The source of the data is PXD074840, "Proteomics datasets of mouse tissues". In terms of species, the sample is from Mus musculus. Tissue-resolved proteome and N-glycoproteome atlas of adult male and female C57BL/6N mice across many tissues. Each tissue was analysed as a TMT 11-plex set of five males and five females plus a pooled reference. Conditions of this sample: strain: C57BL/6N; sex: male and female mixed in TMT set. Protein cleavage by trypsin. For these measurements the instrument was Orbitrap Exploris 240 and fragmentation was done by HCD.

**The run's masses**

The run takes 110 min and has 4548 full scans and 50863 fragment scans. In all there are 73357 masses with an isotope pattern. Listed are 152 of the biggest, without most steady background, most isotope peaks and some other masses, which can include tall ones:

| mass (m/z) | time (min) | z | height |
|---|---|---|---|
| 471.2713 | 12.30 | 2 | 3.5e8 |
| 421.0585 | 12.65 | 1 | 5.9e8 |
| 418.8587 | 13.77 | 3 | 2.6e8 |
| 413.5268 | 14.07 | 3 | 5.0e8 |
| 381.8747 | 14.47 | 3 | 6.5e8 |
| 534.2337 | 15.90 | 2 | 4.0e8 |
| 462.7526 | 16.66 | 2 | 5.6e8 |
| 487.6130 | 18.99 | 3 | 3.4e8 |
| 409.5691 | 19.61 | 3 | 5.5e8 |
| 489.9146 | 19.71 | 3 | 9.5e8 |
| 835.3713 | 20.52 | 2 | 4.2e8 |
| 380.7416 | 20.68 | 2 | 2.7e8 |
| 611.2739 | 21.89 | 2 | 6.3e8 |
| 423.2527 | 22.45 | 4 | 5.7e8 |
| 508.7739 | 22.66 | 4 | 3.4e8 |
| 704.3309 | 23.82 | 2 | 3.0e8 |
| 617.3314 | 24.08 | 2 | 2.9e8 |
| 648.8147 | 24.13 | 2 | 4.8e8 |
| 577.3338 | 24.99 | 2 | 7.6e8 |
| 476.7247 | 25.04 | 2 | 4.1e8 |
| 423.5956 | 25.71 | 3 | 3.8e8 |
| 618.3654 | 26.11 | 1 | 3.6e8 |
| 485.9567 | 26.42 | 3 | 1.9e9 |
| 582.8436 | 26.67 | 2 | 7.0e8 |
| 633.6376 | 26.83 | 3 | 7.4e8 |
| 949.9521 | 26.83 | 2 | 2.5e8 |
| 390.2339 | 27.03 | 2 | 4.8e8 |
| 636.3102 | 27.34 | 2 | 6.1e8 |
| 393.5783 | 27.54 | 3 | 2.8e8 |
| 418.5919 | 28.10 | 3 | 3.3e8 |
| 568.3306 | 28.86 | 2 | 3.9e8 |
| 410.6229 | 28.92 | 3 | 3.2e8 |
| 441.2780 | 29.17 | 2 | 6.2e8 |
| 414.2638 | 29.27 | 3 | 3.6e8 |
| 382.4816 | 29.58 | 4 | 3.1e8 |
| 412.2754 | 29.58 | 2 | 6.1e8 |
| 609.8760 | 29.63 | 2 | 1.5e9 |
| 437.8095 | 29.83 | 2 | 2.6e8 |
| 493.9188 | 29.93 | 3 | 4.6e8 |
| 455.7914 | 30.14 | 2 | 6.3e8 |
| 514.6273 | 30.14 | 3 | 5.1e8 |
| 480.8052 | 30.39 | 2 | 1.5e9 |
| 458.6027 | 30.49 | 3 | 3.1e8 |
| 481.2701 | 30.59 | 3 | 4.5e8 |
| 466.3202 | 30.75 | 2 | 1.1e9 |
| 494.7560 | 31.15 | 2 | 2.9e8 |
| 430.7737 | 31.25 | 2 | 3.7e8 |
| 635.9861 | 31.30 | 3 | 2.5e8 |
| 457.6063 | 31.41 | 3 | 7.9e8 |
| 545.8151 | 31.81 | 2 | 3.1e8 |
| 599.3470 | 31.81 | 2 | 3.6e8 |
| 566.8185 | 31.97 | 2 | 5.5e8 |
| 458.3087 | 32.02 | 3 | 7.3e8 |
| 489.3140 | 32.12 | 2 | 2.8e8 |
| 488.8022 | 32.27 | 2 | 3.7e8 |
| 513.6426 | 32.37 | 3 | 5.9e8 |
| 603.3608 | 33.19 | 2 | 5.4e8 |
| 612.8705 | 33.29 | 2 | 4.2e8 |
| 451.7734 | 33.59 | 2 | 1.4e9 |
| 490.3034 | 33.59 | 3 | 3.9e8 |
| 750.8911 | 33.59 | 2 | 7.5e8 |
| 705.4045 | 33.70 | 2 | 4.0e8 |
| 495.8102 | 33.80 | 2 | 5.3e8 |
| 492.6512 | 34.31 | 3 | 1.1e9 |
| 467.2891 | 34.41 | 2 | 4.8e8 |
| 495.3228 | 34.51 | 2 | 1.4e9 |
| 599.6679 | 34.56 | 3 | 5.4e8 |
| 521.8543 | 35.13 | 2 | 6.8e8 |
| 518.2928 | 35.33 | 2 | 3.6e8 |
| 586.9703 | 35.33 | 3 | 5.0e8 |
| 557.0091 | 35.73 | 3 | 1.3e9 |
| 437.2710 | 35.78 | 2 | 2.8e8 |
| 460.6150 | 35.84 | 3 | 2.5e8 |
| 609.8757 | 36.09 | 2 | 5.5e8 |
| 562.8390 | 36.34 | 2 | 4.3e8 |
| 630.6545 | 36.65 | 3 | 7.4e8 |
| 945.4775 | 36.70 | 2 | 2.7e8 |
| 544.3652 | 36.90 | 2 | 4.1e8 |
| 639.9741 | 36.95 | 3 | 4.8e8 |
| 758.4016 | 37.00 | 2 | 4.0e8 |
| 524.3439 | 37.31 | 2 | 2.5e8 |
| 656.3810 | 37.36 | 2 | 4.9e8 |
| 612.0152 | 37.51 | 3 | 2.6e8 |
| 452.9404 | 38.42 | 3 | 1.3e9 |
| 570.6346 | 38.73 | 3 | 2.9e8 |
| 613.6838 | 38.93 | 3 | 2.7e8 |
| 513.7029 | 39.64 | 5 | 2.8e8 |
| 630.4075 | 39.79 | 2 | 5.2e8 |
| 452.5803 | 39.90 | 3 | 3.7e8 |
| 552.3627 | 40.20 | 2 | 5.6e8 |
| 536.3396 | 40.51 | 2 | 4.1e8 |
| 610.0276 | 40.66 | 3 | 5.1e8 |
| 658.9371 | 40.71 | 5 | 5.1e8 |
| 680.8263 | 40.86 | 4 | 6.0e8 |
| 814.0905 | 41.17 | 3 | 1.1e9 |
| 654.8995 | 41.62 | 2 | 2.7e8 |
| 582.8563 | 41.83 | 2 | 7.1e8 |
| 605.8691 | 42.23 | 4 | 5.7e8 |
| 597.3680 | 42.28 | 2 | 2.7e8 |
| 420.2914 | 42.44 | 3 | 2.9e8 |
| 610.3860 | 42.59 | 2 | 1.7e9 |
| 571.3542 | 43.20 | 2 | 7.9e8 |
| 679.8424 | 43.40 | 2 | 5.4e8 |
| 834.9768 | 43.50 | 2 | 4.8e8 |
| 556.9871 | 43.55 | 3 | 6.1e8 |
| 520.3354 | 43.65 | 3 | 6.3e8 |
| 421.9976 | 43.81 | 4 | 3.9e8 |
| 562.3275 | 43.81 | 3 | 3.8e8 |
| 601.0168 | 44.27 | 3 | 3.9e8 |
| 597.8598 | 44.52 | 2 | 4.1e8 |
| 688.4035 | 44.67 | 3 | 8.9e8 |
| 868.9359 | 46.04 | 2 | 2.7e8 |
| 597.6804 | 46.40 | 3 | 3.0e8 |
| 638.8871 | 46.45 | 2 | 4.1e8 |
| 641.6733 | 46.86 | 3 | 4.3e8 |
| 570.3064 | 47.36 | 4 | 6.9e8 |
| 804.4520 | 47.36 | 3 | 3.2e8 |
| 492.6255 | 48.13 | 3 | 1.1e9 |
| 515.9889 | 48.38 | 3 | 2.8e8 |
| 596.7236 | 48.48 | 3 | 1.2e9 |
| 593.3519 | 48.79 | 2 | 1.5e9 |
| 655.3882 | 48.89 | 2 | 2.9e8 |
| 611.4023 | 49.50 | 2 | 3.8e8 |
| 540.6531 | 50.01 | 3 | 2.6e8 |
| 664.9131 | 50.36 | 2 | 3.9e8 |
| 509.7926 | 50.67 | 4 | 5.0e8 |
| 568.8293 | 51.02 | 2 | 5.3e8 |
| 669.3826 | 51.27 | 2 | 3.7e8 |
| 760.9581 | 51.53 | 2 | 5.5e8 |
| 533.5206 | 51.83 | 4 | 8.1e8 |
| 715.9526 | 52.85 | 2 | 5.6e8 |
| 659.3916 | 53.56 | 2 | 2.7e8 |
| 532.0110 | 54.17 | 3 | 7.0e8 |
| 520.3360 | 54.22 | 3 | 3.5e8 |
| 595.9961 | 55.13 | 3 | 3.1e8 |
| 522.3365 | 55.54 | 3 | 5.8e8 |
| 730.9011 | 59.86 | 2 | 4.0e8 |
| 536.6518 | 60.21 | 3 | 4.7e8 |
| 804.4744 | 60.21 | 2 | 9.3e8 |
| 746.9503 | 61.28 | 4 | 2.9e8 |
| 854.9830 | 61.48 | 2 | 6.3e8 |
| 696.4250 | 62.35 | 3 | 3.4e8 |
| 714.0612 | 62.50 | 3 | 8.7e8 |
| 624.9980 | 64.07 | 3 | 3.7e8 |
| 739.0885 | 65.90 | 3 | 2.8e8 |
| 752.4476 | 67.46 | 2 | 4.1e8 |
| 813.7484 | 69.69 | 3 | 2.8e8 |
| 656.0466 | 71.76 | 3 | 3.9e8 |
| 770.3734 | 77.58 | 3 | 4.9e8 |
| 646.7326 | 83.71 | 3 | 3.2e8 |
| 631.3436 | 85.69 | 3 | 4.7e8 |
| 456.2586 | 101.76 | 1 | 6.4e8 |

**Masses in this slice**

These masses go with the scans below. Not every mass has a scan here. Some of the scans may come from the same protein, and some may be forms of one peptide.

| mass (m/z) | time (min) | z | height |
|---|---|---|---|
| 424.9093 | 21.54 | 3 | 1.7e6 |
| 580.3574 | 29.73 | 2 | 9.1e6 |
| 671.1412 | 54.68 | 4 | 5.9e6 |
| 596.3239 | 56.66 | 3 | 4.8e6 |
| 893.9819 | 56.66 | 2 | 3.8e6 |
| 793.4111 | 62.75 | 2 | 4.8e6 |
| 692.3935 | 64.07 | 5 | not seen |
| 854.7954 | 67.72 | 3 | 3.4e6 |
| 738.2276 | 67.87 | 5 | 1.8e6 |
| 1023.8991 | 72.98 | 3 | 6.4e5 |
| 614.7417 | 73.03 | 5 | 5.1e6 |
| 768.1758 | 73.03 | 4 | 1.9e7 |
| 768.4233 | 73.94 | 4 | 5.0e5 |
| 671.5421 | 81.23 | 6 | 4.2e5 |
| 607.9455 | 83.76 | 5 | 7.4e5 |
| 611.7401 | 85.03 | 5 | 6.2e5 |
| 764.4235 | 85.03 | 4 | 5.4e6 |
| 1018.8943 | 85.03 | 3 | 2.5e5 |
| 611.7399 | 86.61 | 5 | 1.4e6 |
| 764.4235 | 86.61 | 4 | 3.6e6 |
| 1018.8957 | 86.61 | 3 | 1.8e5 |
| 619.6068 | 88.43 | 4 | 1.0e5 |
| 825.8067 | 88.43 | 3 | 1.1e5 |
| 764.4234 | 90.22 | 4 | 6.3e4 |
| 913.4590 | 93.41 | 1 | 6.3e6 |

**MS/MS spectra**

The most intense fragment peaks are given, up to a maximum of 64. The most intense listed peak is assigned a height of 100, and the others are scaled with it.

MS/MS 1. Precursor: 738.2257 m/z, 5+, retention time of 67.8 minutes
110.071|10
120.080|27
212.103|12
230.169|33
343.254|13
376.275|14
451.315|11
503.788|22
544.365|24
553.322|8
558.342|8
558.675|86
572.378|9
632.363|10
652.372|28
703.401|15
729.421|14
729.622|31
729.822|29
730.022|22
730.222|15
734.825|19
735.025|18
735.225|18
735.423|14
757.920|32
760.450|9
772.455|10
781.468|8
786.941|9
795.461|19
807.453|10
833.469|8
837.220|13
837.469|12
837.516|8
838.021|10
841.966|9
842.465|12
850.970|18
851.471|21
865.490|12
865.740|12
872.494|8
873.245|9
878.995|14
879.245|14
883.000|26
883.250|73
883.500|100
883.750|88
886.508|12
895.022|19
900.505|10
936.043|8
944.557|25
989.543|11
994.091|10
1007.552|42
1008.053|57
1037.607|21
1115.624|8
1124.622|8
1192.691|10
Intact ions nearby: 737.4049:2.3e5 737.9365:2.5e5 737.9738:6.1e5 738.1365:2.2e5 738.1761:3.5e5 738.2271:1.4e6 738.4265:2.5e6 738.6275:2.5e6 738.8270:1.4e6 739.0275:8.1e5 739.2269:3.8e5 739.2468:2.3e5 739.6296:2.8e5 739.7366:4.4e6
Matched peaks: y1 +K[TMT6plex] at 376.28 | y3 +PA at 544.37 | y4^2 +K[TMT6plex] at 451.32 | y6^2 +LE at 572.38 | y10^2 at 837.52 | y10^3 at 558.68 | y11^2 +D at 895.02 | y12^2 +V at 944.56 | y13^2 +V at 994.09 | y14^2 +S at 1037.61 | y17^2 +PNV at 1192.69 | y17^3 at 795.46 | y26^3 at 1115.62 | b1 +[TMT6plex]-L at 343.25 | b4 +TGM at 632.36 | b5 +A at 703.40 | b7^2 +FR at 503.79 | b8^2 +V at 553.32 | b10^2 +PT at 652.37 | b12^2 +PN at 757.92 | b13^2 +V at 807.45 | b14^2 +S at 850.97 | b15^2 +V at 900.51 | b17^2 +VD at 1007.55 | y9-NH3^2 at 772.46 | y11-NH3^2 at 886.51 | y12-NH3^2 at 936.04 | b7-NH3 at 989.54 | b14-H2O^2 at 841.97 | b14-NH3^2 at 842.47 | parent-NH3^5 at 734.83 | int(PN) at 212.10 | F immonium at 120.08 | whole tag at 230.17 | parent-NH3^5 13C at 735.03 | parent-NH3^5 13C2 at 735.23 | parent-NH3^5 13C3 at 735.42 | y10^2 13C at 838.02 | b14^2 13C at 851.47 | b17^2 13C at 1008.05
Candidates, best first: {"[TMT6plex]-LTGMAFRVPTPNVSVVDLTC[Carbamidomethyl]RLEK[TMT6plex]PAK[TMT6plex]": 0.99}
Protein: Glyceraldehyde-3-phosphate dehydrogenase (Gapdh, P16858)

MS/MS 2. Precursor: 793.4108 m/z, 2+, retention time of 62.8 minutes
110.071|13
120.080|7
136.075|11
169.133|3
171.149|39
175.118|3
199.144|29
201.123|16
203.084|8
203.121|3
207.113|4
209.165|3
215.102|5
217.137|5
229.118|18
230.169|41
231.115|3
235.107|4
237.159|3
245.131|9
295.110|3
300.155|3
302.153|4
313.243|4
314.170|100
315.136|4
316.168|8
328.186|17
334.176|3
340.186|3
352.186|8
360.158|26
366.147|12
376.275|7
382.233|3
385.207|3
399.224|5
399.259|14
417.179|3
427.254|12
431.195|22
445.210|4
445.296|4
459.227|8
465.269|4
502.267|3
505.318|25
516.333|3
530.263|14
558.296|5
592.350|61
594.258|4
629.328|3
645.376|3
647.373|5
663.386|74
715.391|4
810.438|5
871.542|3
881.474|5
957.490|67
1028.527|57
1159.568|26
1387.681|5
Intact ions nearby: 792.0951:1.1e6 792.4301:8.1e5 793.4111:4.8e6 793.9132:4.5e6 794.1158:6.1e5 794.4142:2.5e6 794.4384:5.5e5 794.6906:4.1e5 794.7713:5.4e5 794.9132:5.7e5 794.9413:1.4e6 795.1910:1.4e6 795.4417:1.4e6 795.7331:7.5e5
Matched peaks: y2 +K[TMT6plex]E at 505.32 | y3 +S at 592.35 | y4 +A at 663.39 | y6 +YM at 957.49 | y7 +A at 1028.53 | y8 +M at 1159.57 | y10 +DL at 1387.68 | b2 +VV at 199.14 | b3 +D at 314.17 | b4 +L at 427.25 | b5 +M at 558.30 | b6 +A at 629.33 | y4-H2O at 645.38 | a2 at 171.15 | a4 at 399.26 | int(DL-CO) at 201.12 | int(MA) at 203.08 | int(AY-CO) at 207.11 | int(VD) at 215.10 | int(LM-CO) at 217.14 | int(DL) at 229.12 | int(AY) at 235.11 | int(LM) at 245.13 | int(YM) at 295.11 | int(LMA) at 316.17 | int(VDL) at 328.19 | int(DLM) at 360.16 | int(MAY) at 366.15 | int(DLMA) at 431.20 | int(SK[TMT6plex]) at 445.30 | int(VDLM) at 459.23 | int(ASK[TMT6plex]) at 516.33 | int(MASK[TMT6plex]) at 647.37 | Y immonium at 136.08 | whole tag at 230.17
Candidates, best first: {"VVDLMAYMASK[TMT6plex]E": 0.99}
Protein: Glyceraldehyde-3-phosphate dehydrogenase (Gapdh, P16858)

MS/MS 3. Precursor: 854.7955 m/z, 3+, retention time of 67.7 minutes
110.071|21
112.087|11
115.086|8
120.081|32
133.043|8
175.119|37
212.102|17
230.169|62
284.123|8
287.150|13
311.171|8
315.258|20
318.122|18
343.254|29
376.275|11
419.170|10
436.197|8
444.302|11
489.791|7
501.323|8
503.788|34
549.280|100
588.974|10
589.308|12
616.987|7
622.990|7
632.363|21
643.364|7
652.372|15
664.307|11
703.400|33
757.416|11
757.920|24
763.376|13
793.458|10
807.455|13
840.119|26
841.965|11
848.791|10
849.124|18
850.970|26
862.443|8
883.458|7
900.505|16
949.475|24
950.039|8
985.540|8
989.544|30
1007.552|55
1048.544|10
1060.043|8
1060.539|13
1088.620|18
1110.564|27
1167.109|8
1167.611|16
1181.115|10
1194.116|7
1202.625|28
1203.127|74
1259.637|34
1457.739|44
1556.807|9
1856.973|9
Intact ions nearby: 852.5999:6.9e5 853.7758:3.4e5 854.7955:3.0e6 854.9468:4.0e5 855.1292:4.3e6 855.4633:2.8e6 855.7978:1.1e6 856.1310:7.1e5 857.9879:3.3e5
Against scan 1, the neutral mass is about 1124.73 Da lighter. The peaks in common include scan 1's b5, b7^2, b10^2, b12^2, b13^2, b14^2, b15^2 and b17^2.
Matched peaks: y1 +R at 175.12 | y3 +TC[Carbamidomethyl] at 436.20 | y4 +L at 549.28 | y5 +D at 664.31 | y6 +V at 763.38 | y7 +V at 862.44 | y8 +S at 949.48 | y9 +V at 1048.54 | y11 +PN at 1259.64 | y13 +PT at 1457.74 | y14 +V at 1556.81 | y19^2 at 1060.04 | y20^2 +T at 1110.56 | b1 +[TMT6plex]-L at 343.25 | b2 +T at 444.30 | b3 +G at 501.32 | b4 +M at 632.36 | b5 +A at 703.40 | b7^2 +FR at 503.79 | b10^2 +VPT at 652.37 | b12^2 +PN at 757.92 | b13^2 +V at 807.46 | b14^2 +S at 850.97 | b15^2 +V at 900.51 | b16^2 +V at 950.04 | b17^2 +D at 1007.55 | y2-NH3 at 318.12 | y3-NH3 at 419.17 | b7-NH3 at 989.54 | b8-NH3 at 1088.62 | b10-H2O^2 at 643.36 | b14-H2O^2 at 841.97 | a1 at 315.26 | parent-H2O^3 at 848.79 | parent-NH3^3 at 849.12 | int(PN) at 212.10 | int(PNV) at 311.17 | R-NH3 immonium at 112.09 | F immonium at 120.08 | C(cam) immonium at 133.04 | whole tag at 230.17 | y19^2 13C at 1060.54
Candidates, best first: {"[TMT6plex]-LTGMAFRVPTPNVSVVDLTC[Carbamidomethyl]R": 0.99}
Protein: Glyceraldehyde-3-phosphate dehydrogenase (Gapdh, P16858) (or a close relative)

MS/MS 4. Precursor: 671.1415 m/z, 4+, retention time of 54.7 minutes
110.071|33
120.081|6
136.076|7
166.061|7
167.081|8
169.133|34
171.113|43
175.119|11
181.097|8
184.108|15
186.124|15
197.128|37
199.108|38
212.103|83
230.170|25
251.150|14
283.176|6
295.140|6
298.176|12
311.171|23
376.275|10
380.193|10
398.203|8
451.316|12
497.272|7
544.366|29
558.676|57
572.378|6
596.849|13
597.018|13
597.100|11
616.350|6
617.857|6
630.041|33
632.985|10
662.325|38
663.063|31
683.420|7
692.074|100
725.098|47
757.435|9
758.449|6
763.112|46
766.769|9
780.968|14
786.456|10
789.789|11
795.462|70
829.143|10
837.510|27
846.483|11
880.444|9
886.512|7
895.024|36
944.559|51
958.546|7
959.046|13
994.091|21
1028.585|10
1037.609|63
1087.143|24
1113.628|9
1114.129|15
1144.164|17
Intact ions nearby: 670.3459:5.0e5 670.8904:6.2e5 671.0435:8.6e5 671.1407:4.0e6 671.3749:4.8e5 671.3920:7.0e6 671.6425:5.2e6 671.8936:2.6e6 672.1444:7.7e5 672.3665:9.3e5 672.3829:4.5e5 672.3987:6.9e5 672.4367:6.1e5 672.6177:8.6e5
Against scan 1, this peptide measures about 1005.56 Da lighter. Shared peaks include scan 1's y6^2, y10^2, y10^3, y11^2, y12^2, y13^2, y14^2 and y17^3.
Matched peaks: y1 +K[TMT6plex] at 376.28 | y3 +PA at 544.37 | y4^2 +K[TMT6plex] at 451.32 | y6^2 +LE at 572.38 | y9^2 +TC[Carbamidomethyl]R at 780.97 | y10^2 +L at 837.51 | y10^3 at 558.68 | y11^2 +D at 895.02 | y11^3 at 597.02 | y12^2 +V at 944.56 | y12^3 at 630.04 | y13^2 +V at 994.09 | y13^3 at 663.06 | y14^2 +S at 1037.61 | y14^3 at 692.07 | y15^2 +V at 1087.14 | y15^3 at 725.10 | y16^2 +N at 1144.16 | y16^3 at 763.11 | y17^3 +P at 795.46 | y17^4 at 596.85 | y18^3 +T at 829.14 | b2 +VP at 197.13 | b3 +T at 298.18 | y11-NH3^2 at 886.51 | a2 at 169.13 | int(PT-CO) at 171.11 | int(PT-H2O) at 181.10 | int(PN-CO) at 184.11 | int(PT) at 199.11 | int(PN) at 212.10 | int(PNV) at 311.17 | int(PNVS) at 398.20 | int(PNVSV) at 497.27 | whole tag at 230.17 | y17^4 13C at 597.10
Candidates, best first: {"VPTPNVSVVDLTC[Carbamidomethyl]RLEK[TMT6plex]PAK[TMT6plex]": 0.99}
Protein: Glyceraldehyde-3-phosphate dehydrogenase (Gapdh, P16858)

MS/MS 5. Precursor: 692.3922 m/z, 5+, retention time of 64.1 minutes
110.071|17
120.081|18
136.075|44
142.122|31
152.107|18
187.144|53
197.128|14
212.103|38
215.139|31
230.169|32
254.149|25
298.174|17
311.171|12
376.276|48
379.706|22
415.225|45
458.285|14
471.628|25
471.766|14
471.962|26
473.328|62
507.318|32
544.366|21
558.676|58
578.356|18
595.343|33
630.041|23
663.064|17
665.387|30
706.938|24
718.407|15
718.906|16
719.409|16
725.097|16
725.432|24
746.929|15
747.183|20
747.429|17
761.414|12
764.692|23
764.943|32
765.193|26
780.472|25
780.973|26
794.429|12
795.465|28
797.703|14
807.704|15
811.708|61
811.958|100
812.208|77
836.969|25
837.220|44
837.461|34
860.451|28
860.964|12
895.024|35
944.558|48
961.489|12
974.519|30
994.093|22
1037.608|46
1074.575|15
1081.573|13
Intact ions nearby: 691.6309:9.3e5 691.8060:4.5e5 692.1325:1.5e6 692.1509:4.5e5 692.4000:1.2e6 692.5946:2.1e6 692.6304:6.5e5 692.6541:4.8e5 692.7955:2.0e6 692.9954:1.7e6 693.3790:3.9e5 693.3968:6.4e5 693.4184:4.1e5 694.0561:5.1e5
Against scan 1, this peptide measures about 229.17 Da lighter. The peaks in common include that scan's y1, y3, y10^3, y11^2, y12^2, y13^2, y14^2 and y17^3.
Matched peaks: y1 +K[TMT6plex] at 376.28 | y3 +PA at 544.37 | y9^2 at 780.97 | y10^3 +L at 558.68 | y11^2 +D at 895.02 | y12^2 +V at 944.56 | y12^3 at 630.04 | y13^2 +V at 994.09 | y13^3 at 663.06 | y14^2 +S at 1037.61 | y15^3 +V at 725.10 | y17^3 +PN at 795.47 | b2 +LT at 215.14 | b10 at 1074.58 | y5-NH3^2 at 507.32 | b2-H2O at 197.13 | b3-H2O at 254.15 | a2 at 187.14 | int(VPT) at 298.17 | int(PNV) at 311.17 | F immonium at 120.08 | whole tag at 230.17 | y15^3 13C at 725.43
Candidates, best first: {"LTGMAFRVPTPNVSVVDLTC[Carbamidomethyl]RLEK[TMT6plex]PAK[TMT6plex]": 0.90}
Protein: Glyceraldehyde-3-phosphate dehydrogenase (Gapdh, P16858)

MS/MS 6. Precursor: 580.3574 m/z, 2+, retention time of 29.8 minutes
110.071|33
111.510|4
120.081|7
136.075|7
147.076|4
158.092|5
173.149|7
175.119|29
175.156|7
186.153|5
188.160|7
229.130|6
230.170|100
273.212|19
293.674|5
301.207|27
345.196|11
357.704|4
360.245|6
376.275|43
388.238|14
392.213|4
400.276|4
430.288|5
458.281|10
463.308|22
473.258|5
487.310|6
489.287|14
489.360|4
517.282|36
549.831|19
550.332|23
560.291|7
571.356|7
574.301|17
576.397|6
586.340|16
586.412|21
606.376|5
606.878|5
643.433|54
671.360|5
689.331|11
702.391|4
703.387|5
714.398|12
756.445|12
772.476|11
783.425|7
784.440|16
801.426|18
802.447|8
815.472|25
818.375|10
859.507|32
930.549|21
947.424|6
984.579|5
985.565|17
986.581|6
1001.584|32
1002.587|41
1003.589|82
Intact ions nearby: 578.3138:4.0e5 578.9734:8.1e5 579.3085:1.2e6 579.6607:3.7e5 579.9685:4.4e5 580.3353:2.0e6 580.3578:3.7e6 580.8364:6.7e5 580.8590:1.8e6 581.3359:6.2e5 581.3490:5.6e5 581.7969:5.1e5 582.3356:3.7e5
Matched peaks: y1 +K[TMT6plex] at 376.28 | y2 +L at 489.36 | y3 +P at 586.41 | y4 +G at 643.43 | y5 +E at 772.48 | y6 +S at 859.51 | b1 +[TMT6plex]-A at 301.21 | b2 +S at 388.24 | b3 +E at 517.28 | b4 +G at 574.30 | b5 +P at 671.36 | b6 +L at 784.44 | a1 at 273.21 | a2 at 360.25 | a3 at 489.29 | a6 at 756.45 | parent-H2O^2 at 571.36 | whole tag at 230.17
Candidates, best first: {"[TMT6plex]-ASEGPLK[TMT6plex]": 0.99}
Protein: Glyceraldehyde-3-phosphate dehydrogenase (Gapdh, P16858)

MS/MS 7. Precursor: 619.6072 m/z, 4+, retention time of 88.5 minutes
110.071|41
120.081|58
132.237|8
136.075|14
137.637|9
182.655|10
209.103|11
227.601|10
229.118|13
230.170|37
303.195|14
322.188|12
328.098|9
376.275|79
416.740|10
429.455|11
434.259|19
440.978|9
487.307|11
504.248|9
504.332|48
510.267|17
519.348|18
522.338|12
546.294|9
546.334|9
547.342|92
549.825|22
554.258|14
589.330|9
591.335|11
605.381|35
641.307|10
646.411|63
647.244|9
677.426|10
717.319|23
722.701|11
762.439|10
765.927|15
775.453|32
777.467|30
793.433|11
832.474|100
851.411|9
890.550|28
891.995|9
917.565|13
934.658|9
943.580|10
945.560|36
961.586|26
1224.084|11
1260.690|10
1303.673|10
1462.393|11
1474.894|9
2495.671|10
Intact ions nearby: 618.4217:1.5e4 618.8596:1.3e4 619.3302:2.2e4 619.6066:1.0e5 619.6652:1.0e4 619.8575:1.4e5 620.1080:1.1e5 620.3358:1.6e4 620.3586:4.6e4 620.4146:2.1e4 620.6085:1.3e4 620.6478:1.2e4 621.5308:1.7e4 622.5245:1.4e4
Matched peaks: y1 +K[TMT6plex] at 376.28 | y2 +Q at 504.33 | y3 +T at 605.38 | y3^2 at 303.20 | y5 +TA at 777.47 | y6 +I at 890.55 | y7 +A at 961.59 | y8^2 +H at 549.83 | y12^2 at 765.93 | b2 +[TMT6plex]-FG at 434.26 | b3 +I at 547.34 | b4 +V at 646.41 | b5 +E at 775.45 | b6 +G at 832.47 | b7 +L at 945.56 | b13^2 at 793.43 | y2-NH3 at 487.31 | y7-H2O at 943.58 | b10-H2O at 1260.69 | a3 at 519.35 | a7 at 917.57 | int(HA) at 209.10 | int(VE) at 229.12 | int(HAI) at 322.19 | H immonium at 110.07 | F immonium at 120.08 | whole tag at 230.17
Candidates, best first: {"[TMT6plex]-FGIVEGLMTTVHAITATQK[TMT6plex]": 0.99}
Protein: Glyceraldehyde-3-phosphate dehydrogenase (Gapdh, P16858)

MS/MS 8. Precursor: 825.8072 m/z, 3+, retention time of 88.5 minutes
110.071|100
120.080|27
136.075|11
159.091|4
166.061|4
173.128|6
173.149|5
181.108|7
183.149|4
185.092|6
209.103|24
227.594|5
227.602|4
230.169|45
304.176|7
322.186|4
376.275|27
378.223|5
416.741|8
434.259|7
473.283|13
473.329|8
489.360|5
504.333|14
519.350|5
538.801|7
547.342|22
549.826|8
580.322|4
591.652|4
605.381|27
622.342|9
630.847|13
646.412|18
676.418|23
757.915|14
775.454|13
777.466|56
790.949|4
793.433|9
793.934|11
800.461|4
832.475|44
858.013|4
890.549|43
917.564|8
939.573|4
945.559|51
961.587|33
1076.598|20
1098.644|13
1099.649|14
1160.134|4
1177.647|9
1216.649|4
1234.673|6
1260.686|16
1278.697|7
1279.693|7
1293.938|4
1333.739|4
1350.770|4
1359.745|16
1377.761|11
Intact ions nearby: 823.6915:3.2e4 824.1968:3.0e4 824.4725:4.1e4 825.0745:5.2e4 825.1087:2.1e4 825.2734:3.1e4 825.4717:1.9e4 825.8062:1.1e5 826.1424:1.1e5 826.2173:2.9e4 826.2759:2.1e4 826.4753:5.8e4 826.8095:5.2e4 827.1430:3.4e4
The same neutral mass as scan 7, at another charge and at about the same time. Shared peaks include that scan's b13^2, y1, y2, y3, y5, y6, y7 and y8^2.
Matched peaks: y1 +K[TMT6plex] at 376.28 | y2 +Q at 504.33 | y3 +T at 605.38 | y4 +A at 676.42 | y5 +T at 777.47 | y6 +I at 890.55 | y7 +A at 961.59 | y8 +H at 1098.64 | y8^2 at 549.83 | b2 +[TMT6plex]-FG at 434.26 | b3 +I at 547.34 | b4 +V at 646.41 | b5 +E at 775.45 | b6 +G at 832.48 | b7 +L at 945.56 | b8 +M at 1076.60 | b9 +T at 1177.65 | b10 +T at 1278.70 | b11 +V at 1377.76 | b12^2 +H at 757.92 | b13^2 +A at 793.43 | b10-H2O at 1260.69 | b11-H2O at 1359.75 | a3 at 519.35 | a7 at 917.56 | int(HA-CO) at 181.11 | int(HA) at 209.10 | int(HAI) at 322.19 | H immonium at 110.07 | F immonium at 120.08 | whole tag at 230.17 | b13^2 13C at 793.93 | y8 13C at 1099.65 | b10 13C at 1279.69
Candidates, best first: {"[TMT6plex]-FGIVEGLMTTVHAITATQK[TMT6plex]": 0.99}
Protein: Glyceraldehyde-3-phosphate dehydrogenase (Gapdh, P16858)

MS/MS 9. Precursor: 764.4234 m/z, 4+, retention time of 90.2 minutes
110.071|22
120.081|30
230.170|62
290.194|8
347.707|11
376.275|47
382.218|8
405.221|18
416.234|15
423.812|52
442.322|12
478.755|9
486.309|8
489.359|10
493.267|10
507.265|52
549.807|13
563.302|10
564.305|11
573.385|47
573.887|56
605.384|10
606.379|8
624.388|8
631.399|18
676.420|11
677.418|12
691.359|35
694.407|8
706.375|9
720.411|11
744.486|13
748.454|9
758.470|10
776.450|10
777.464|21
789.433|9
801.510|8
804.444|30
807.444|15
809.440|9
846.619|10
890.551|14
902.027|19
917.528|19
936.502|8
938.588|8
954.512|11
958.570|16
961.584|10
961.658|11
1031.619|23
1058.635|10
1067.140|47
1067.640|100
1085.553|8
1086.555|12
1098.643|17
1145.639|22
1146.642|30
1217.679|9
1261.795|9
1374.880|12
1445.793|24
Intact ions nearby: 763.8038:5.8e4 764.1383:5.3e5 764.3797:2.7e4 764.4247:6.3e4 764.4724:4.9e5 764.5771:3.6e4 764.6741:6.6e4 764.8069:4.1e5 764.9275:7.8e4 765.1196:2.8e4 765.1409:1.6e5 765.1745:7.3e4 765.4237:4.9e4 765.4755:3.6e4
Against scan 8, this peptide measures about 579.26 Da heavier. Recurring here: scan 8's y1, y3, y4, y5, y6, y7 and y8.
Matched peaks: y1 +K[TMT6plex] at 376.28 | y3 +TQ at 605.38 | y4 +A at 676.42 | y5 +T at 777.46 | y6 +I at 890.55 | y7 +A at 961.58 | y8 +H at 1098.64 | b2 +[TMT6plex]-VI at 442.32 | b3^2 +H at 290.19 | b4 +D at 694.41 | b4^2 at 347.71 | b5 +N[Deamidated] at 809.44 | b5^2 at 405.22 | b6^2 +F at 478.76 | b7^2 +G at 507.27 | b11^2 at 706.38 | H immonium at 110.07 | F immonium at 120.08 | whole tag at 230.17
Candidates, best first: {"[TMT6plex]-VIHDN[Deamidated]FGIVEGLMTTVHAITATQK[TMT6plex]": 0.99}
Protein: Glyceraldehyde-3-phosphate dehydrogenase (Gapdh, P16858)

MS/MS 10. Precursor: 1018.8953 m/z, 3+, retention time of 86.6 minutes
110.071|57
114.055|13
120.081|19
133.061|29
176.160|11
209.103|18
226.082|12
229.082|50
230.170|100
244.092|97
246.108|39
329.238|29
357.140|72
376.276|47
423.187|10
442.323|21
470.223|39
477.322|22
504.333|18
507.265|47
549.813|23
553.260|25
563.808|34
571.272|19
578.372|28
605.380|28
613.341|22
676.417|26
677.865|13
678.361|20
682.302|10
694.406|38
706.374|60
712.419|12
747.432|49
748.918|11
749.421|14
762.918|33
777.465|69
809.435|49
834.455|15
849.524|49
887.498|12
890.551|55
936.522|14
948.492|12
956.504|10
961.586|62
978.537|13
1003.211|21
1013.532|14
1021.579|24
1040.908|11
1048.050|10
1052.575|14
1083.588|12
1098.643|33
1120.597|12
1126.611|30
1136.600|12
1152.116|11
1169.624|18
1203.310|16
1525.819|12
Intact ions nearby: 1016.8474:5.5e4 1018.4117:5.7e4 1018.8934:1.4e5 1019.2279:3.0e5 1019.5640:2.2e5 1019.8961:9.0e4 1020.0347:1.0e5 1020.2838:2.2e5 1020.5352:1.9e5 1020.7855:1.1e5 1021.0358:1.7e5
The same neutral mass as scan 9, in a different charge state, but 4 min earlier. Shared peaks include scan 9's b11^2, y1, y3, y4, y5, y6, y7 and y8.
Matched peaks: y1 +K[TMT6plex] at 376.28 | y2 +Q at 504.33 | y3 +T at 605.38 | y4 +A at 676.42 | y5 +T at 777.47 | y6 +I at 890.55 | y7 +A at 961.59 | y8 +H at 1098.64 | y17^2 at 1021.58 | b1 +[TMT6plex]-V at 329.24 | b2 +I at 442.32 | b4 +HD at 694.41 | b5 +N[Deamidated] at 809.44 | b6 +F at 956.50 | b7 +G at 1013.53 | b7^2 at 507.27 | b8 +I at 1126.61 | b8^2 at 563.81 | b9^2 +V at 613.34 | b10^2 +E at 677.87 | b11^2 +G at 706.37 | b12^2 +L at 762.92 | int(HA) at 209.10 | H immonium at 110.07 | F immonium at 120.08 | whole tag at 230.17 | b10^2 13C at 678.36
Candidates, best first: {"[TMT6plex]-VIHDN[Deamidated]FGIVEGLMTTVHAITATQK[TMT6plex]": 0.99}
Protein: Glyceraldehyde-3-phosphate dehydrogenase (Gapdh, P16858)

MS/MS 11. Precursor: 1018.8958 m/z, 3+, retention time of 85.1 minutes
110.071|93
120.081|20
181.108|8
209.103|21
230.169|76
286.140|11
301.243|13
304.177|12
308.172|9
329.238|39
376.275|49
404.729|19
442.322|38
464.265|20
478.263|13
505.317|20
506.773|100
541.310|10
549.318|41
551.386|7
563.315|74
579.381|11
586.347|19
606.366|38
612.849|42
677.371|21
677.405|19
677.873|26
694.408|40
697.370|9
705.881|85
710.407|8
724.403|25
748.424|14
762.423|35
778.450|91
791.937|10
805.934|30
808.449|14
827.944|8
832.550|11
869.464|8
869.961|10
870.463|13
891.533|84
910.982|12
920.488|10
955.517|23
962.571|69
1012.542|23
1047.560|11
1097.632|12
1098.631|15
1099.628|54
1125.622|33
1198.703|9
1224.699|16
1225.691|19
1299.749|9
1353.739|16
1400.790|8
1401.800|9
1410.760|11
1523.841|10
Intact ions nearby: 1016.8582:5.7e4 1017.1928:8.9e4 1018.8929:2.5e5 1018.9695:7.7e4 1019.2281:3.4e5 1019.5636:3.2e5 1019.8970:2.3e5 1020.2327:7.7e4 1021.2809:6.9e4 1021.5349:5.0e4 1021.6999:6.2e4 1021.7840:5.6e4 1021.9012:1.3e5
The same neutral mass as scan 9, at another charge, but 5 min earlier. A modification may sit on another residue here, which would move the fragments between the two sites. Shared peaks include scan 9's b2, b4 and y1.
Matched peaks: y1 +K[TMT6plex] at 376.28 | y2 +Q[Deamidated] at 505.32 | y3 +T at 606.37 | y4 +A at 677.41 | y5 +T at 778.45 | y6 +I at 891.53 | y7 +A at 962.57 | y8 +H at 1099.63 | y9 +V at 1198.70 | y10 +T at 1299.75 | y11 +T at 1400.79 | b1 +[TMT6plex]-V at 329.24 | b2 +I at 442.32 | b3 +H at 579.38 | b4 +D at 694.41 | b5 +N at 808.45 | b5^2 at 404.73 | b6 +F at 955.52 | b6^2 at 478.26 | b7 +G at 1012.54 | b7^2 at 506.77 | b8 +I at 1125.62 | b8^2 at 563.32 | b9 +V at 1224.70 | b9^2 at 612.85 | b10 +E at 1353.74 | b10^2 at 677.37 | b11 +G at 1410.76 | b11^2 at 705.88 | b12 +L at 1523.84 | b12^2 at 762.42 | b13^2 +M at 827.94 | y8-H2O^2 at 541.31 | b11-NH3^2 at 697.37 | b14-H2O^2 at 869.46 | b14-NH3^2 at 869.96 | a1 at 301.24 | a3 at 551.39 | a8 at 1097.63 | int(HA-CO) at 181.11 | int(HA) at 209.10 | int(VEG) at 286.14 | int(VHA) at 308.17 | H immonium at 110.07 | F immonium at 120.08 | whole tag at 230.17 | b10^2 13C at 677.87 | b14-NH3^2 13C at 870.46 | a8 13C at 1098.63 | y11 13C at 1401.80
Candidates, best first: {"[TMT6plex]-VIHDNFGIVEGLMTTVHAITATQ[Deamidated]K[TMT6plex]": 0.99}
Protein: Glyceraldehyde-3-phosphate dehydrogenase (Gapdh, P16858)

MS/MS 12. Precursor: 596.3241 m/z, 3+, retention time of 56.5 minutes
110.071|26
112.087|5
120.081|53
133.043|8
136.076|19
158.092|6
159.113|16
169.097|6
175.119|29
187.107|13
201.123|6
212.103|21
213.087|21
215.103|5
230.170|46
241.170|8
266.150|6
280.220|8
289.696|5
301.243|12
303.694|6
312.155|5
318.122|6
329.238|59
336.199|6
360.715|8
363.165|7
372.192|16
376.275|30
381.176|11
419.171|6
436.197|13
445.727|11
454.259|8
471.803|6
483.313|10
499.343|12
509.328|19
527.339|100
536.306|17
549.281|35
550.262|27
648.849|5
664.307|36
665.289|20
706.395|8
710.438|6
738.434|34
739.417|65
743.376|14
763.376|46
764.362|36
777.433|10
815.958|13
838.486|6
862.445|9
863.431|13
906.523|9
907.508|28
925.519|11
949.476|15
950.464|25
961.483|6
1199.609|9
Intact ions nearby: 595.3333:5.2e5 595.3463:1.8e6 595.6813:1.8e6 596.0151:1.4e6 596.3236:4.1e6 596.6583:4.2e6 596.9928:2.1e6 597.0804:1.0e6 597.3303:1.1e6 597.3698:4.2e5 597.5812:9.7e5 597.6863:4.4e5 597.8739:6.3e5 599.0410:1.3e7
Compared with scan 3, this peptide measures about 775.41 Da lighter. The peaks in common include that scan's y1, y3, y4, y5, y6, y7 and y8.
Matched peaks: y1 +R at 175.12 | y3 +TC[Carbamidomethyl] at 436.20 | y4 +L at 549.28 | y5 +D at 664.31 | y6 +V at 763.38 | y7 +V at 862.45 | y8 +S at 949.48 | b1 +[TMT6plex]-V at 329.24 | b3 +PT at 527.34 | b5 +PN[Deamidated] at 739.42 | b6 +V at 838.49 | b7 +S at 925.52 | y1-NH3 at 158.09 | y2-NH3 at 318.12 | y3-NH3 at 419.17 | b3-H2O at 509.33 | b7-H2O at 907.51 | a1 at 301.24 | a3 at 499.34 | int(VS-CO) at 159.11 | int(VS-H2O) at 169.10 | int(VS) at 187.11 | int(PN[Deamidated]) at 213.09 | int(N[Deamidated]V) at 215.10 | int(PN[Deamidated]V) at 312.16 | R-NH3 immonium at 112.09 | C(cam) immonium at 133.04 | whole tag at 230.17
Candidates, best first: {"[TMT6plex]-VPTPN[Deamidated]VSVVDLTC[Carbamidomethyl]R": 0.95}
Protein: Glyceraldehyde-3-phosphate dehydrogenase (Gapdh, P16858) (or a close relative)

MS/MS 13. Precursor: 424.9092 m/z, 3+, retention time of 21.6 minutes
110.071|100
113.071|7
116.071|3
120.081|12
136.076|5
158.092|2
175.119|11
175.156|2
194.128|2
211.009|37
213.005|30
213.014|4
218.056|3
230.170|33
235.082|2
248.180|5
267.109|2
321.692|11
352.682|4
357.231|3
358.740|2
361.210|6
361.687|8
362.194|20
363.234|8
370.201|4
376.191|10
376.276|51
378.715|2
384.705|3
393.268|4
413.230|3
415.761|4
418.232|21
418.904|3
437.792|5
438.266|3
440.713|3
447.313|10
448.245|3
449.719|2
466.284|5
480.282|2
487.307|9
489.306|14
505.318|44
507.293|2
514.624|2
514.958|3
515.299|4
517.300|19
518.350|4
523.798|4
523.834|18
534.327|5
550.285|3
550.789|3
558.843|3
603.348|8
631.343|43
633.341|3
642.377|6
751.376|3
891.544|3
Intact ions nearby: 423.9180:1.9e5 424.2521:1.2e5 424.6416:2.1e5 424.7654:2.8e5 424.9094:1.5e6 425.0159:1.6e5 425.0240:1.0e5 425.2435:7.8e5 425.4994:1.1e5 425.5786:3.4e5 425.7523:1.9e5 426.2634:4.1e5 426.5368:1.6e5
Matched peaks: y1 +K[TMT6plex] at 376.28 | y2 +E at 505.32 | y3 +H at 642.38 | y3^2 at 321.69 | y4^2 +N at 378.72 | b1 +[TMT6plex]-M at 361.21 | b2 +G at 418.23 | b3 +V at 517.30 | b4 +N at 631.34 | b5^2 +H at 384.71 | y2-H2O at 487.31 | y4-NH3^2 at 370.20 | y6-NH3^2 at 448.25 | b5-NH3 at 751.38 | b5-NH3^2 at 376.19 | b6-NH3^2 at 440.71 | a3 at 489.31 | a4 at 603.35 | parent-H2O^3 at 418.90 | int(HE) at 267.11 | H immonium at 110.07 | whole tag at 230.17
Candidates, best first: {"[TMT6plex]-MGVNHEK[TMT6plex]": 0.99}
Protein: Glyceraldehyde-3-phosphate dehydrogenase (Gapdh, P16858)

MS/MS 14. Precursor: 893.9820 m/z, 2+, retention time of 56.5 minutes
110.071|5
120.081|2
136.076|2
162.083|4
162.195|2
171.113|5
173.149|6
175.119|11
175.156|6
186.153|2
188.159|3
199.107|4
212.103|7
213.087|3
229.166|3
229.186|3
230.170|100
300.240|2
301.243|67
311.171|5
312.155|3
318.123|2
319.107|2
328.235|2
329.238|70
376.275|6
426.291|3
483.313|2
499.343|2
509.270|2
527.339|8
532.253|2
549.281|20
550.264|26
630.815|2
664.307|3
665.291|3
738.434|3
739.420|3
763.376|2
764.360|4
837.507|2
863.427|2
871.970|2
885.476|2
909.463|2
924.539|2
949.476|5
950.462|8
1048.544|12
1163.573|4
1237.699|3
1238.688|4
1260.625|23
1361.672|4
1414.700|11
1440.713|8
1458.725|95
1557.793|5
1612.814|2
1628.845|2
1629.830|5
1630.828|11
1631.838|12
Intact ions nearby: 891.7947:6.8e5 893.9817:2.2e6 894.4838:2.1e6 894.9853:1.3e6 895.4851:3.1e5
The same neutral mass and time as scan 12, whose b3, b5, y4, y5, y6 and y8 are here too. So this is probably the same peptide, though this scan can't settle it alone.
Matched peaks: no ion series assigned
Candidates, best first: unknown

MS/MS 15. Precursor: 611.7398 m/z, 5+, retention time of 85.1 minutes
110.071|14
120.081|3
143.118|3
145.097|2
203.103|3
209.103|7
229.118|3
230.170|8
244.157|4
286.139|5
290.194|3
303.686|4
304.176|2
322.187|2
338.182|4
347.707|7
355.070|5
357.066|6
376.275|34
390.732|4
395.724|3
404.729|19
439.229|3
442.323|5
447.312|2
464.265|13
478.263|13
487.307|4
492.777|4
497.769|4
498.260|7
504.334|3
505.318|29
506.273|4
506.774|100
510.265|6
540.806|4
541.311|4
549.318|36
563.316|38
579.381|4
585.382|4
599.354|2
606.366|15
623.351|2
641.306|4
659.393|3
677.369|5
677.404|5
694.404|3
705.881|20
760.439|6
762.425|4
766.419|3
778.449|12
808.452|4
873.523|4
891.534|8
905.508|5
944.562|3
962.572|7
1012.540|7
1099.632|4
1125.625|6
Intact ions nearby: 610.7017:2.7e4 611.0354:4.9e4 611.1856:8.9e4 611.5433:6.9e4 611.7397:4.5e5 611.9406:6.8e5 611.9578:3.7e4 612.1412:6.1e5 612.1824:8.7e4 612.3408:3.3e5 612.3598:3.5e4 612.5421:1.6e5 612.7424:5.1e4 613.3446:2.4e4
Same neutral mass as scan 10, at another charge, but 2 min earlier. A modification may sit on another residue here, which would move the fragments between the two sites. Shared peaks include that scan's b2, b4 and y1.
Matched peaks: y1 +K[TMT6plex] at 376.28 | y2 +Q[Deamidated] at 505.32 | y3 +T at 606.37 | y3^2 at 303.69 | y4 +A at 677.40 | y5 +T at 778.45 | y6 +I at 891.53 | y7 +A at 962.57 | y8 +H at 1099.63 | y12^2 at 766.42 | b2 +[TMT6plex]-VI at 442.32 | b3 +H at 579.38 | b3^2 at 290.19 | b4 +D at 694.40 | b4^2 at 347.71 | b5 +N at 808.45 | b5^2 at 404.73 | b6^2 +F at 478.26 | b7 +G at 1012.54 | b7^2 at 506.77 | b8 +I at 1125.63 | b8^2 at 563.32 | b10^2 +VE at 677.37 | b11^2 +G at 705.88 | b12^2 +L at 762.43 | y2-H2O at 487.31 | y4-H2O at 659.39 | y5-H2O at 760.44 | y6-H2O at 873.52 | y7-H2O at 944.56 | y8-H2O^2 at 541.31 | b5-H2O^2 at 395.72 | b7-H2O^2 at 497.77 | b7-NH3^2 at 498.26 | int(TT) at 203.10 | int(HA) at 209.10 | int(VE) at 229.12 | int(VEG) at 286.14 | int(HAI) at 322.19 | int(TVH) at 338.18 | int(TTVH) at 439.23 | H immonium at 110.07 | F immonium at 120.08 | whole tag at 230.17
Candidates, best first: {"[TMT6plex]-VIHDNFGIVEGLMTTVHAITATQ[Deamidated]K[TMT6plex]": 0.98}
Protein: Glyceraldehyde-3-phosphate dehydrogenase (Gapdh, P16858)

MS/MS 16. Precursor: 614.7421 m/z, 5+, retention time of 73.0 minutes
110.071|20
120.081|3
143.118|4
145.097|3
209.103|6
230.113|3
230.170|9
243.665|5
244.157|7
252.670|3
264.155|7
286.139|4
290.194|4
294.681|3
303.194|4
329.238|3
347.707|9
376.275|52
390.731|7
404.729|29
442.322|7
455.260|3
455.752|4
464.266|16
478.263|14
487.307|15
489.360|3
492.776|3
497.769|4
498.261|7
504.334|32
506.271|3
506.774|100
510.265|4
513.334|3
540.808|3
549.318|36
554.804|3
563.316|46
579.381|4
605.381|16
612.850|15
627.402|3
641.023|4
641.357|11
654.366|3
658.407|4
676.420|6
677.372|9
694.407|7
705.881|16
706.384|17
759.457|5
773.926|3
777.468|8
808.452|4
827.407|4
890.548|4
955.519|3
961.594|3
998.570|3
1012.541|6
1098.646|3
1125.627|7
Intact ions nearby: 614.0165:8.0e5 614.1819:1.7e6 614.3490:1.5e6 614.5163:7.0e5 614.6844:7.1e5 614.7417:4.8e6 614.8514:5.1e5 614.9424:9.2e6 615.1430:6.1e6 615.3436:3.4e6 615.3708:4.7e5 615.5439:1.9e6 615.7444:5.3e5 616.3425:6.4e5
Relative to scan 11, this peptide measures about 15.01 Da heavier. Shared peaks include that scan's b7, b7^2, b8, b8^2, b9^2, b10^2, b11^2 and y1.
Matched peaks: y1 +K[TMT6plex] at 376.28 | y2 +Q at 504.33 | y2^2 at 252.67 | y3 +T at 605.38 | y3^2 at 303.19 | y4 +A at 676.42 | y5 +T at 777.47 | y6 +I at 890.55 | y7 +A at 961.59 | y8 +H at 1098.65 | y12^2 at 773.93 | b1 +[TMT6plex]-V at 329.24 | b2 +I at 442.32 | b3 +H at 579.38 | b3^2 at 290.19 | b4 +D at 694.41 | b4^2 at 347.71 | b5 +N at 808.45 | b5^2 at 404.73 | b6 +F at 955.52 | b6^2 at 478.26 | b7 +G at 1012.54 | b7^2 at 506.77 | b8 +I at 1125.63 | b8^2 at 563.32 | b9^2 +V at 612.85 | b10^2 +E at 677.37 | b11^2 +G at 705.88 | y2-NH3 at 487.31 | y2-NH3^2 at 244.16 | y3-NH3^2 at 294.68 | y4-H2O at 658.41 | y5-H2O at 759.46 | b7-H2O^2 at 497.77 | b7-NH3^2 at 498.26 | b8-NH3^2 at 554.80 | int(HA) at 209.10 | int(TQ) at 230.11 | int(VEG) at 286.14 | H immonium at 110.07 | F immonium at 120.08 | whole tag at 230.17 | b11^2 13C at 706.38
Candidates, best first: {"[TMT6plex]-VIHDNFGIVEGLM[Oxidation]TTVHAITATQK[TMT6plex]": 0.99}
Protein: Glyceraldehyde-3-phosphate dehydrogenase (Gapdh, P16858)

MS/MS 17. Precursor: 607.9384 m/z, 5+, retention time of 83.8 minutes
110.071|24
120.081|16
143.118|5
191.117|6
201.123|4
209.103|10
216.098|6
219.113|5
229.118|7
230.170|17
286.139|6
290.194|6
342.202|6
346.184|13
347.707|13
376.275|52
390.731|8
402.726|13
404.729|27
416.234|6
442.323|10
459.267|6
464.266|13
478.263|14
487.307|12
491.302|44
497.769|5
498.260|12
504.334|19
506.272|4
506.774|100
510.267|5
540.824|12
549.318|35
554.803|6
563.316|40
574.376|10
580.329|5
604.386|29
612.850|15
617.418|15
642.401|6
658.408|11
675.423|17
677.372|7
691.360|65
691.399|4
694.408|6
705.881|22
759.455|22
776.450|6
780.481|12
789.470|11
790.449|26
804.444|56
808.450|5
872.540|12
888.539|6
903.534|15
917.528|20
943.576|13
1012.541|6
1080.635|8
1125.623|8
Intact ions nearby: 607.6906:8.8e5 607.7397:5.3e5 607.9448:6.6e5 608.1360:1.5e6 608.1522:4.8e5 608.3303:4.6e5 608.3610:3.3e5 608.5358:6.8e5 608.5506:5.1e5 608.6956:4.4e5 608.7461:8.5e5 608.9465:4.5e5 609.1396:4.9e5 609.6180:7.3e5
Compared with scan 15, this peptide measures about 19.01 Da lighter. Recurring here: that scan's b6^2, b7, b7^2, b8, b8^2, b10^2, b11^2 and y1. Moved by the same mass: that scan's y4 to 658.41, y5 to 759.46, y6 to 872.54, y7 to 943.58, y8 to 1080.64.
Matched peaks: y1 +K[TMT6plex] at 376.28 | y2 +Q at 504.33 | y4 +AT[Dehydrated] at 658.41 | y5 +T at 759.46 | y6 +I at 872.54 | y7 +A at 943.58 | y8 +H at 1080.64 | y8^2 at 540.82 | y11^2 +TTV at 691.40 | b2 +[TMT6plex]-VI at 442.32 | b3^2 +H at 290.19 | b4 +D at 694.41 | b4^2 at 347.71 | b5 +N at 808.45 | b5^2 at 404.73 | b6^2 +F at 478.26 | b7 +G at 1012.54 | b7^2 at 506.77 | b8 +I at 1125.62 | b8^2 at 563.32 | b9^2 +V at 612.85 | b10^2 +E at 677.37 | b11^2 +G at 705.88 | y2-NH3 at 487.31 | b7-H2O^2 at 497.77 | b7-NH3^2 at 498.26 | b8-NH3^2 at 554.80 | int(TV) at 201.12 | int(HA) at 209.10 | int(VE) at 229.12 | int(VEG) at 286.14 | int(IVE) at 342.20 | H immonium at 110.07 | F immonium at 120.08 | whole tag at 230.17
Candidates, best first: {"[TMT6plex]-VIHDNFGIVEGLMTTVHAITAT[Dehydrated]QK[TMT6plex]": 0.75, "[TMT6plex]-VIHDNFGIVEGLMTTVHAIT[Dehydrated]ATQK[TMT6plex]": 0.10}
Protein: Glyceraldehyde-3-phosphate dehydrogenase (Gapdh, P16858)

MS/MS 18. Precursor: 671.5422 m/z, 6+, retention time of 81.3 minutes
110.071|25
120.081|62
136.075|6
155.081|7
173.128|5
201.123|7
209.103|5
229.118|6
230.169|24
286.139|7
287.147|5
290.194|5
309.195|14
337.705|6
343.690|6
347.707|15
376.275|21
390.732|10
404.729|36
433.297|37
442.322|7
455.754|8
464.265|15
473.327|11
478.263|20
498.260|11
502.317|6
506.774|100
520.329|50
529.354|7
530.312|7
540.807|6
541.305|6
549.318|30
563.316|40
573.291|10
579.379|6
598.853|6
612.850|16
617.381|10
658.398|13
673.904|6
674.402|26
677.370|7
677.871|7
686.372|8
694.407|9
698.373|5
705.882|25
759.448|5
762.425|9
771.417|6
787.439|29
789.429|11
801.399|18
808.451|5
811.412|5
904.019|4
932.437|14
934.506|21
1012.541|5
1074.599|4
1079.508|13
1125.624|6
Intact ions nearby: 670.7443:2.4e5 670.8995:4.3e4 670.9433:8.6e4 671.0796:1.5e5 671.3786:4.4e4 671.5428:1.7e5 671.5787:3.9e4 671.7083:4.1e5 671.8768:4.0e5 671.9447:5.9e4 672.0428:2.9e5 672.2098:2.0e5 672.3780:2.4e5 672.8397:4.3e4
Compared with scan 16, the neutral mass is about 954.54 Da heavier. Shared peaks include that scan's b7, b7^2, b8, b8^2, b9^2, b10^2, b11^2 and y1.
Matched peaks: y1 +K[TMT6plex] at 376.28 | y2 +G at 433.30 | y3 +S at 520.33 | y4 +P at 617.38 | y4^2 at 309.20 | y5 +G at 674.40 | y5^2 at 337.71 | y6 +D at 789.43 | y9^2 +K[TMT6plex]TV at 673.90 | b2 +[TMT6plex]-VI at 442.32 | b3 +H at 579.38 | b3^2 at 290.19 | b4 +D at 694.41 | b4^2 at 347.71 | b5 +N at 808.45 | b5^2 at 404.73 | b6^2 +F at 478.26 | b7 +G at 1012.54 | b7^2 at 506.77 | b8 +I at 1125.62 | b8^2 at 563.32 | b9^2 +V at 612.85 | b10^2 +E at 677.37 | b11^2 +G at 705.88 | b12^2 +L at 762.43 | b17^3 at 698.37 | y3-H2O at 502.32 | y6-H2O at 771.42 | b7-NH3^2 at 498.26 | int(GP) at 155.08 | int(TV-CO) at 173.13 | int(TV) at 201.12 | int(HA) at 209.10 | int(VE) at 229.12 | int(VEG) at 286.14 | H immonium at 110.07 | F immonium at 120.08 | whole tag at 230.17 | b10^2 13C at 677.87
Candidates, best first: {"[TMT6plex]-VIHDNFGIVEGLMTTVHAITATQK[TMT6plex]TVDGPSGK[TMT6plex]": 0.99}
Protein: Glyceraldehyde-3-phosphate dehydrogenase (Gapdh, P16858)
Probably co-isolated: [TMT6plex]-LSVEEFFMDLHNFR, 3+, precursor 671.67. Ions: b3 at 529.35 | y4 at 573.29 | b4 at 658.40 | y5 at 686.37 | b5 at 787.44 | y6 at 801.40 | y7 at 932.44 | b6 at 934.51 | y8 at 1079.51

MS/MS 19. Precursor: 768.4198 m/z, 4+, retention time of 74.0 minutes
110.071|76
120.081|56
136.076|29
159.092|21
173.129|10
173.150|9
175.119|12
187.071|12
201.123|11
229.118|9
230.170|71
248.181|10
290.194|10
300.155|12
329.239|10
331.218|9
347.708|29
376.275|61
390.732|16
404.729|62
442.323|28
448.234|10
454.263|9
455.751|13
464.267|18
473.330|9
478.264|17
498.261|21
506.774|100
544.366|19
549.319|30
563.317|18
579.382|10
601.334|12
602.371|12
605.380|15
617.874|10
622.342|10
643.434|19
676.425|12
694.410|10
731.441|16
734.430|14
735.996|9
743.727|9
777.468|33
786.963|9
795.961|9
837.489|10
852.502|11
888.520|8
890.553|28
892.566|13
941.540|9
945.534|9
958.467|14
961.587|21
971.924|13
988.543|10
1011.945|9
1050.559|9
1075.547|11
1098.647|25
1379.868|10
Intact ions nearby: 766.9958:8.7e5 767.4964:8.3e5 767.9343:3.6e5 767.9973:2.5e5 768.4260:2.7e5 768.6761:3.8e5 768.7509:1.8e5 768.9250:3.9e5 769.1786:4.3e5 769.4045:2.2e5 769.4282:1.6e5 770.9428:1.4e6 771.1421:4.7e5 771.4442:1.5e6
Matched peaks: y1 +K[TMT6plex] at 376.28 | y3 +TQ at 605.38 | y4 +A at 676.43 | y5 +T at 777.47 | y6 +I at 890.55 | y7 +A at 961.59 | y8 +H at 1098.65 | b1 +[TMT6plex]-V at 329.24 | b2 +I at 442.32 | b3 +H at 579.38 | b3^2 at 290.19 | b4 +D at 694.41 | b4^2 at 347.71 | b5^2 +N at 404.73 | b6^2 +F at 478.26 | b7^2 +G at 506.77 | b8^2 +I at 563.32 | b7-NH3^2 at 498.26 | int(TV-CO) at 173.13 | int(EG) at 187.07 | int(TV) at 201.12 | int(VE) at 229.12 | int(EGL) at 300.16 | H immonium at 110.07 | F immonium at 120.08 | whole tag at 230.17
Candidates, best first: {"[TMT6plex]-VIHDNFGIVEGLM[Oxidation]TTVHAITATQK[TMT6plex] at M+1": 0.35}
Protein: Glyceraldehyde-3-phosphate dehydrogenase (Gapdh, P16858), if the peptide is right

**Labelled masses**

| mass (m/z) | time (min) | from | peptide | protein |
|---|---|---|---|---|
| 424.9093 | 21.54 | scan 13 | [TMT6plex]-MGVNHEK[TMT6plex] | Gapdh |
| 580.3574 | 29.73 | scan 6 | [TMT6plex]-ASEGPLK[TMT6plex] | Gapdh |
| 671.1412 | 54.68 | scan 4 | VPTPNVSVVDLTC[Carbamidomethyl]RLEK[TMT6plex]PAK[TMT6plex] | Gapdh |
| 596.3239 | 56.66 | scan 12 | [TMT6plex]-VPTPN[Deamidated]VSVVDLTC[Carbamidomethyl]R | Gapdh (or a close relative) |
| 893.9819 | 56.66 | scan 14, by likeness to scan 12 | [TMT6plex]-VPTPN[Deamidated]VSVVDLTC[Carbamidomethyl]R | Gapdh (or a close relative) |
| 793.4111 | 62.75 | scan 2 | VVDLMAYMASK[TMT6plex]E | Gapdh |
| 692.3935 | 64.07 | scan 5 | LTGMAFRVPTPNVSVVDLTC[Carbamidomethyl]RLEK[TMT6plex]PAK[TMT6plex] | Gapdh |
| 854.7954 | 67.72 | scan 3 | [TMT6plex]-LTGMAFRVPTPNVSVVDLTC[Carbamidomethyl]R | Gapdh (or a close relative) |
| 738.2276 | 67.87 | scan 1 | [TMT6plex]-LTGMAFRVPTPNVSVVDLTC[Carbamidomethyl]RLEK[TMT6plex]PAK[TMT6plex] | Gapdh |
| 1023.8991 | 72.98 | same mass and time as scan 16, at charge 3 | [TMT6plex]-VIHDNFGIVEGLM[Oxidation]TTVHAITATQK[TMT6plex] | Gapdh |
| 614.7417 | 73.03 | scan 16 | [TMT6plex]-VIHDNFGIVEGLM[Oxidation]TTVHAITATQK[TMT6plex] | Gapdh |
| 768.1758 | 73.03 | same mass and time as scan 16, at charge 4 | [TMT6plex]-VIHDNFGIVEGLM[Oxidation]TTVHAITATQK[TMT6plex] | Gapdh |
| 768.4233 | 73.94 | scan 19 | [TMT6plex]-VIHDNFGIVEGLM[Oxidation]TTVHAITATQK[TMT6plex] at M+1 (only a guess) | Gapdh, if the peptide is right |
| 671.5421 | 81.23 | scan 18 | [TMT6plex]-VIHDNFGIVEGLMTTVHAITATQK[TMT6plex]TVDGPSGK[TMT6plex] | Gapdh |
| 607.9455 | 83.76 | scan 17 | [TMT6plex]-VIHDNFGIVEGLMTTVHAITAT[Dehydrated]QK[TMT6plex] (site uncertain) | Gapdh |
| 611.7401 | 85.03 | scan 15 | [TMT6plex]-VIHDNFGIVEGLMTTVHAITATQ[Deamidated]K[TMT6plex] | Gapdh |
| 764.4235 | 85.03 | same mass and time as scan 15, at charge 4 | [TMT6plex]-VIHDNFGIVEGLMTTVHAITATQ[Deamidated]K[TMT6plex] | Gapdh |
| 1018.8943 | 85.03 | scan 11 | [TMT6plex]-VIHDNFGIVEGLMTTVHAITATQ[Deamidated]K[TMT6plex] | Gapdh |
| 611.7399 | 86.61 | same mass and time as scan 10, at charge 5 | [TMT6plex]-VIHDN[Deamidated]FGIVEGLMTTVHAITATQK[TMT6plex] | Gapdh |
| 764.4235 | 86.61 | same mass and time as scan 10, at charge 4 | [TMT6plex]-VIHDN[Deamidated]FGIVEGLMTTVHAITATQK[TMT6plex] | Gapdh |
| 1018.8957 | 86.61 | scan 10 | [TMT6plex]-VIHDN[Deamidated]FGIVEGLMTTVHAITATQK[TMT6plex] | Gapdh |
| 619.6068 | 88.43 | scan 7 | [TMT6plex]-FGIVEGLMTTVHAITATQK[TMT6plex] | Gapdh |
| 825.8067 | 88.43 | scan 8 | [TMT6plex]-FGIVEGLMTTVHAITATQK[TMT6plex] | Gapdh |
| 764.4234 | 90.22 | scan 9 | [TMT6plex]-VIHDN[Deamidated]FGIVEGLMTTVHAITATQK[TMT6plex] | Gapdh |
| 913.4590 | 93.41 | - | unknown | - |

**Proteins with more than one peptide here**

- Scans 1, 2, 3, 4, 5, 6, 7, 8, 9, 10, 11, 12, 13, 15, 16, 17 and 18: 10 peptides of Glyceraldehyde-3-phosphate dehydrogenase (Gapdh, P16858). These scans cover residues 131-137, 161-192, 226-252, 263-269 and 322-333 of its 333 residues. 2 of the peptides could also come from a close relative. Scan 19 may belong here too.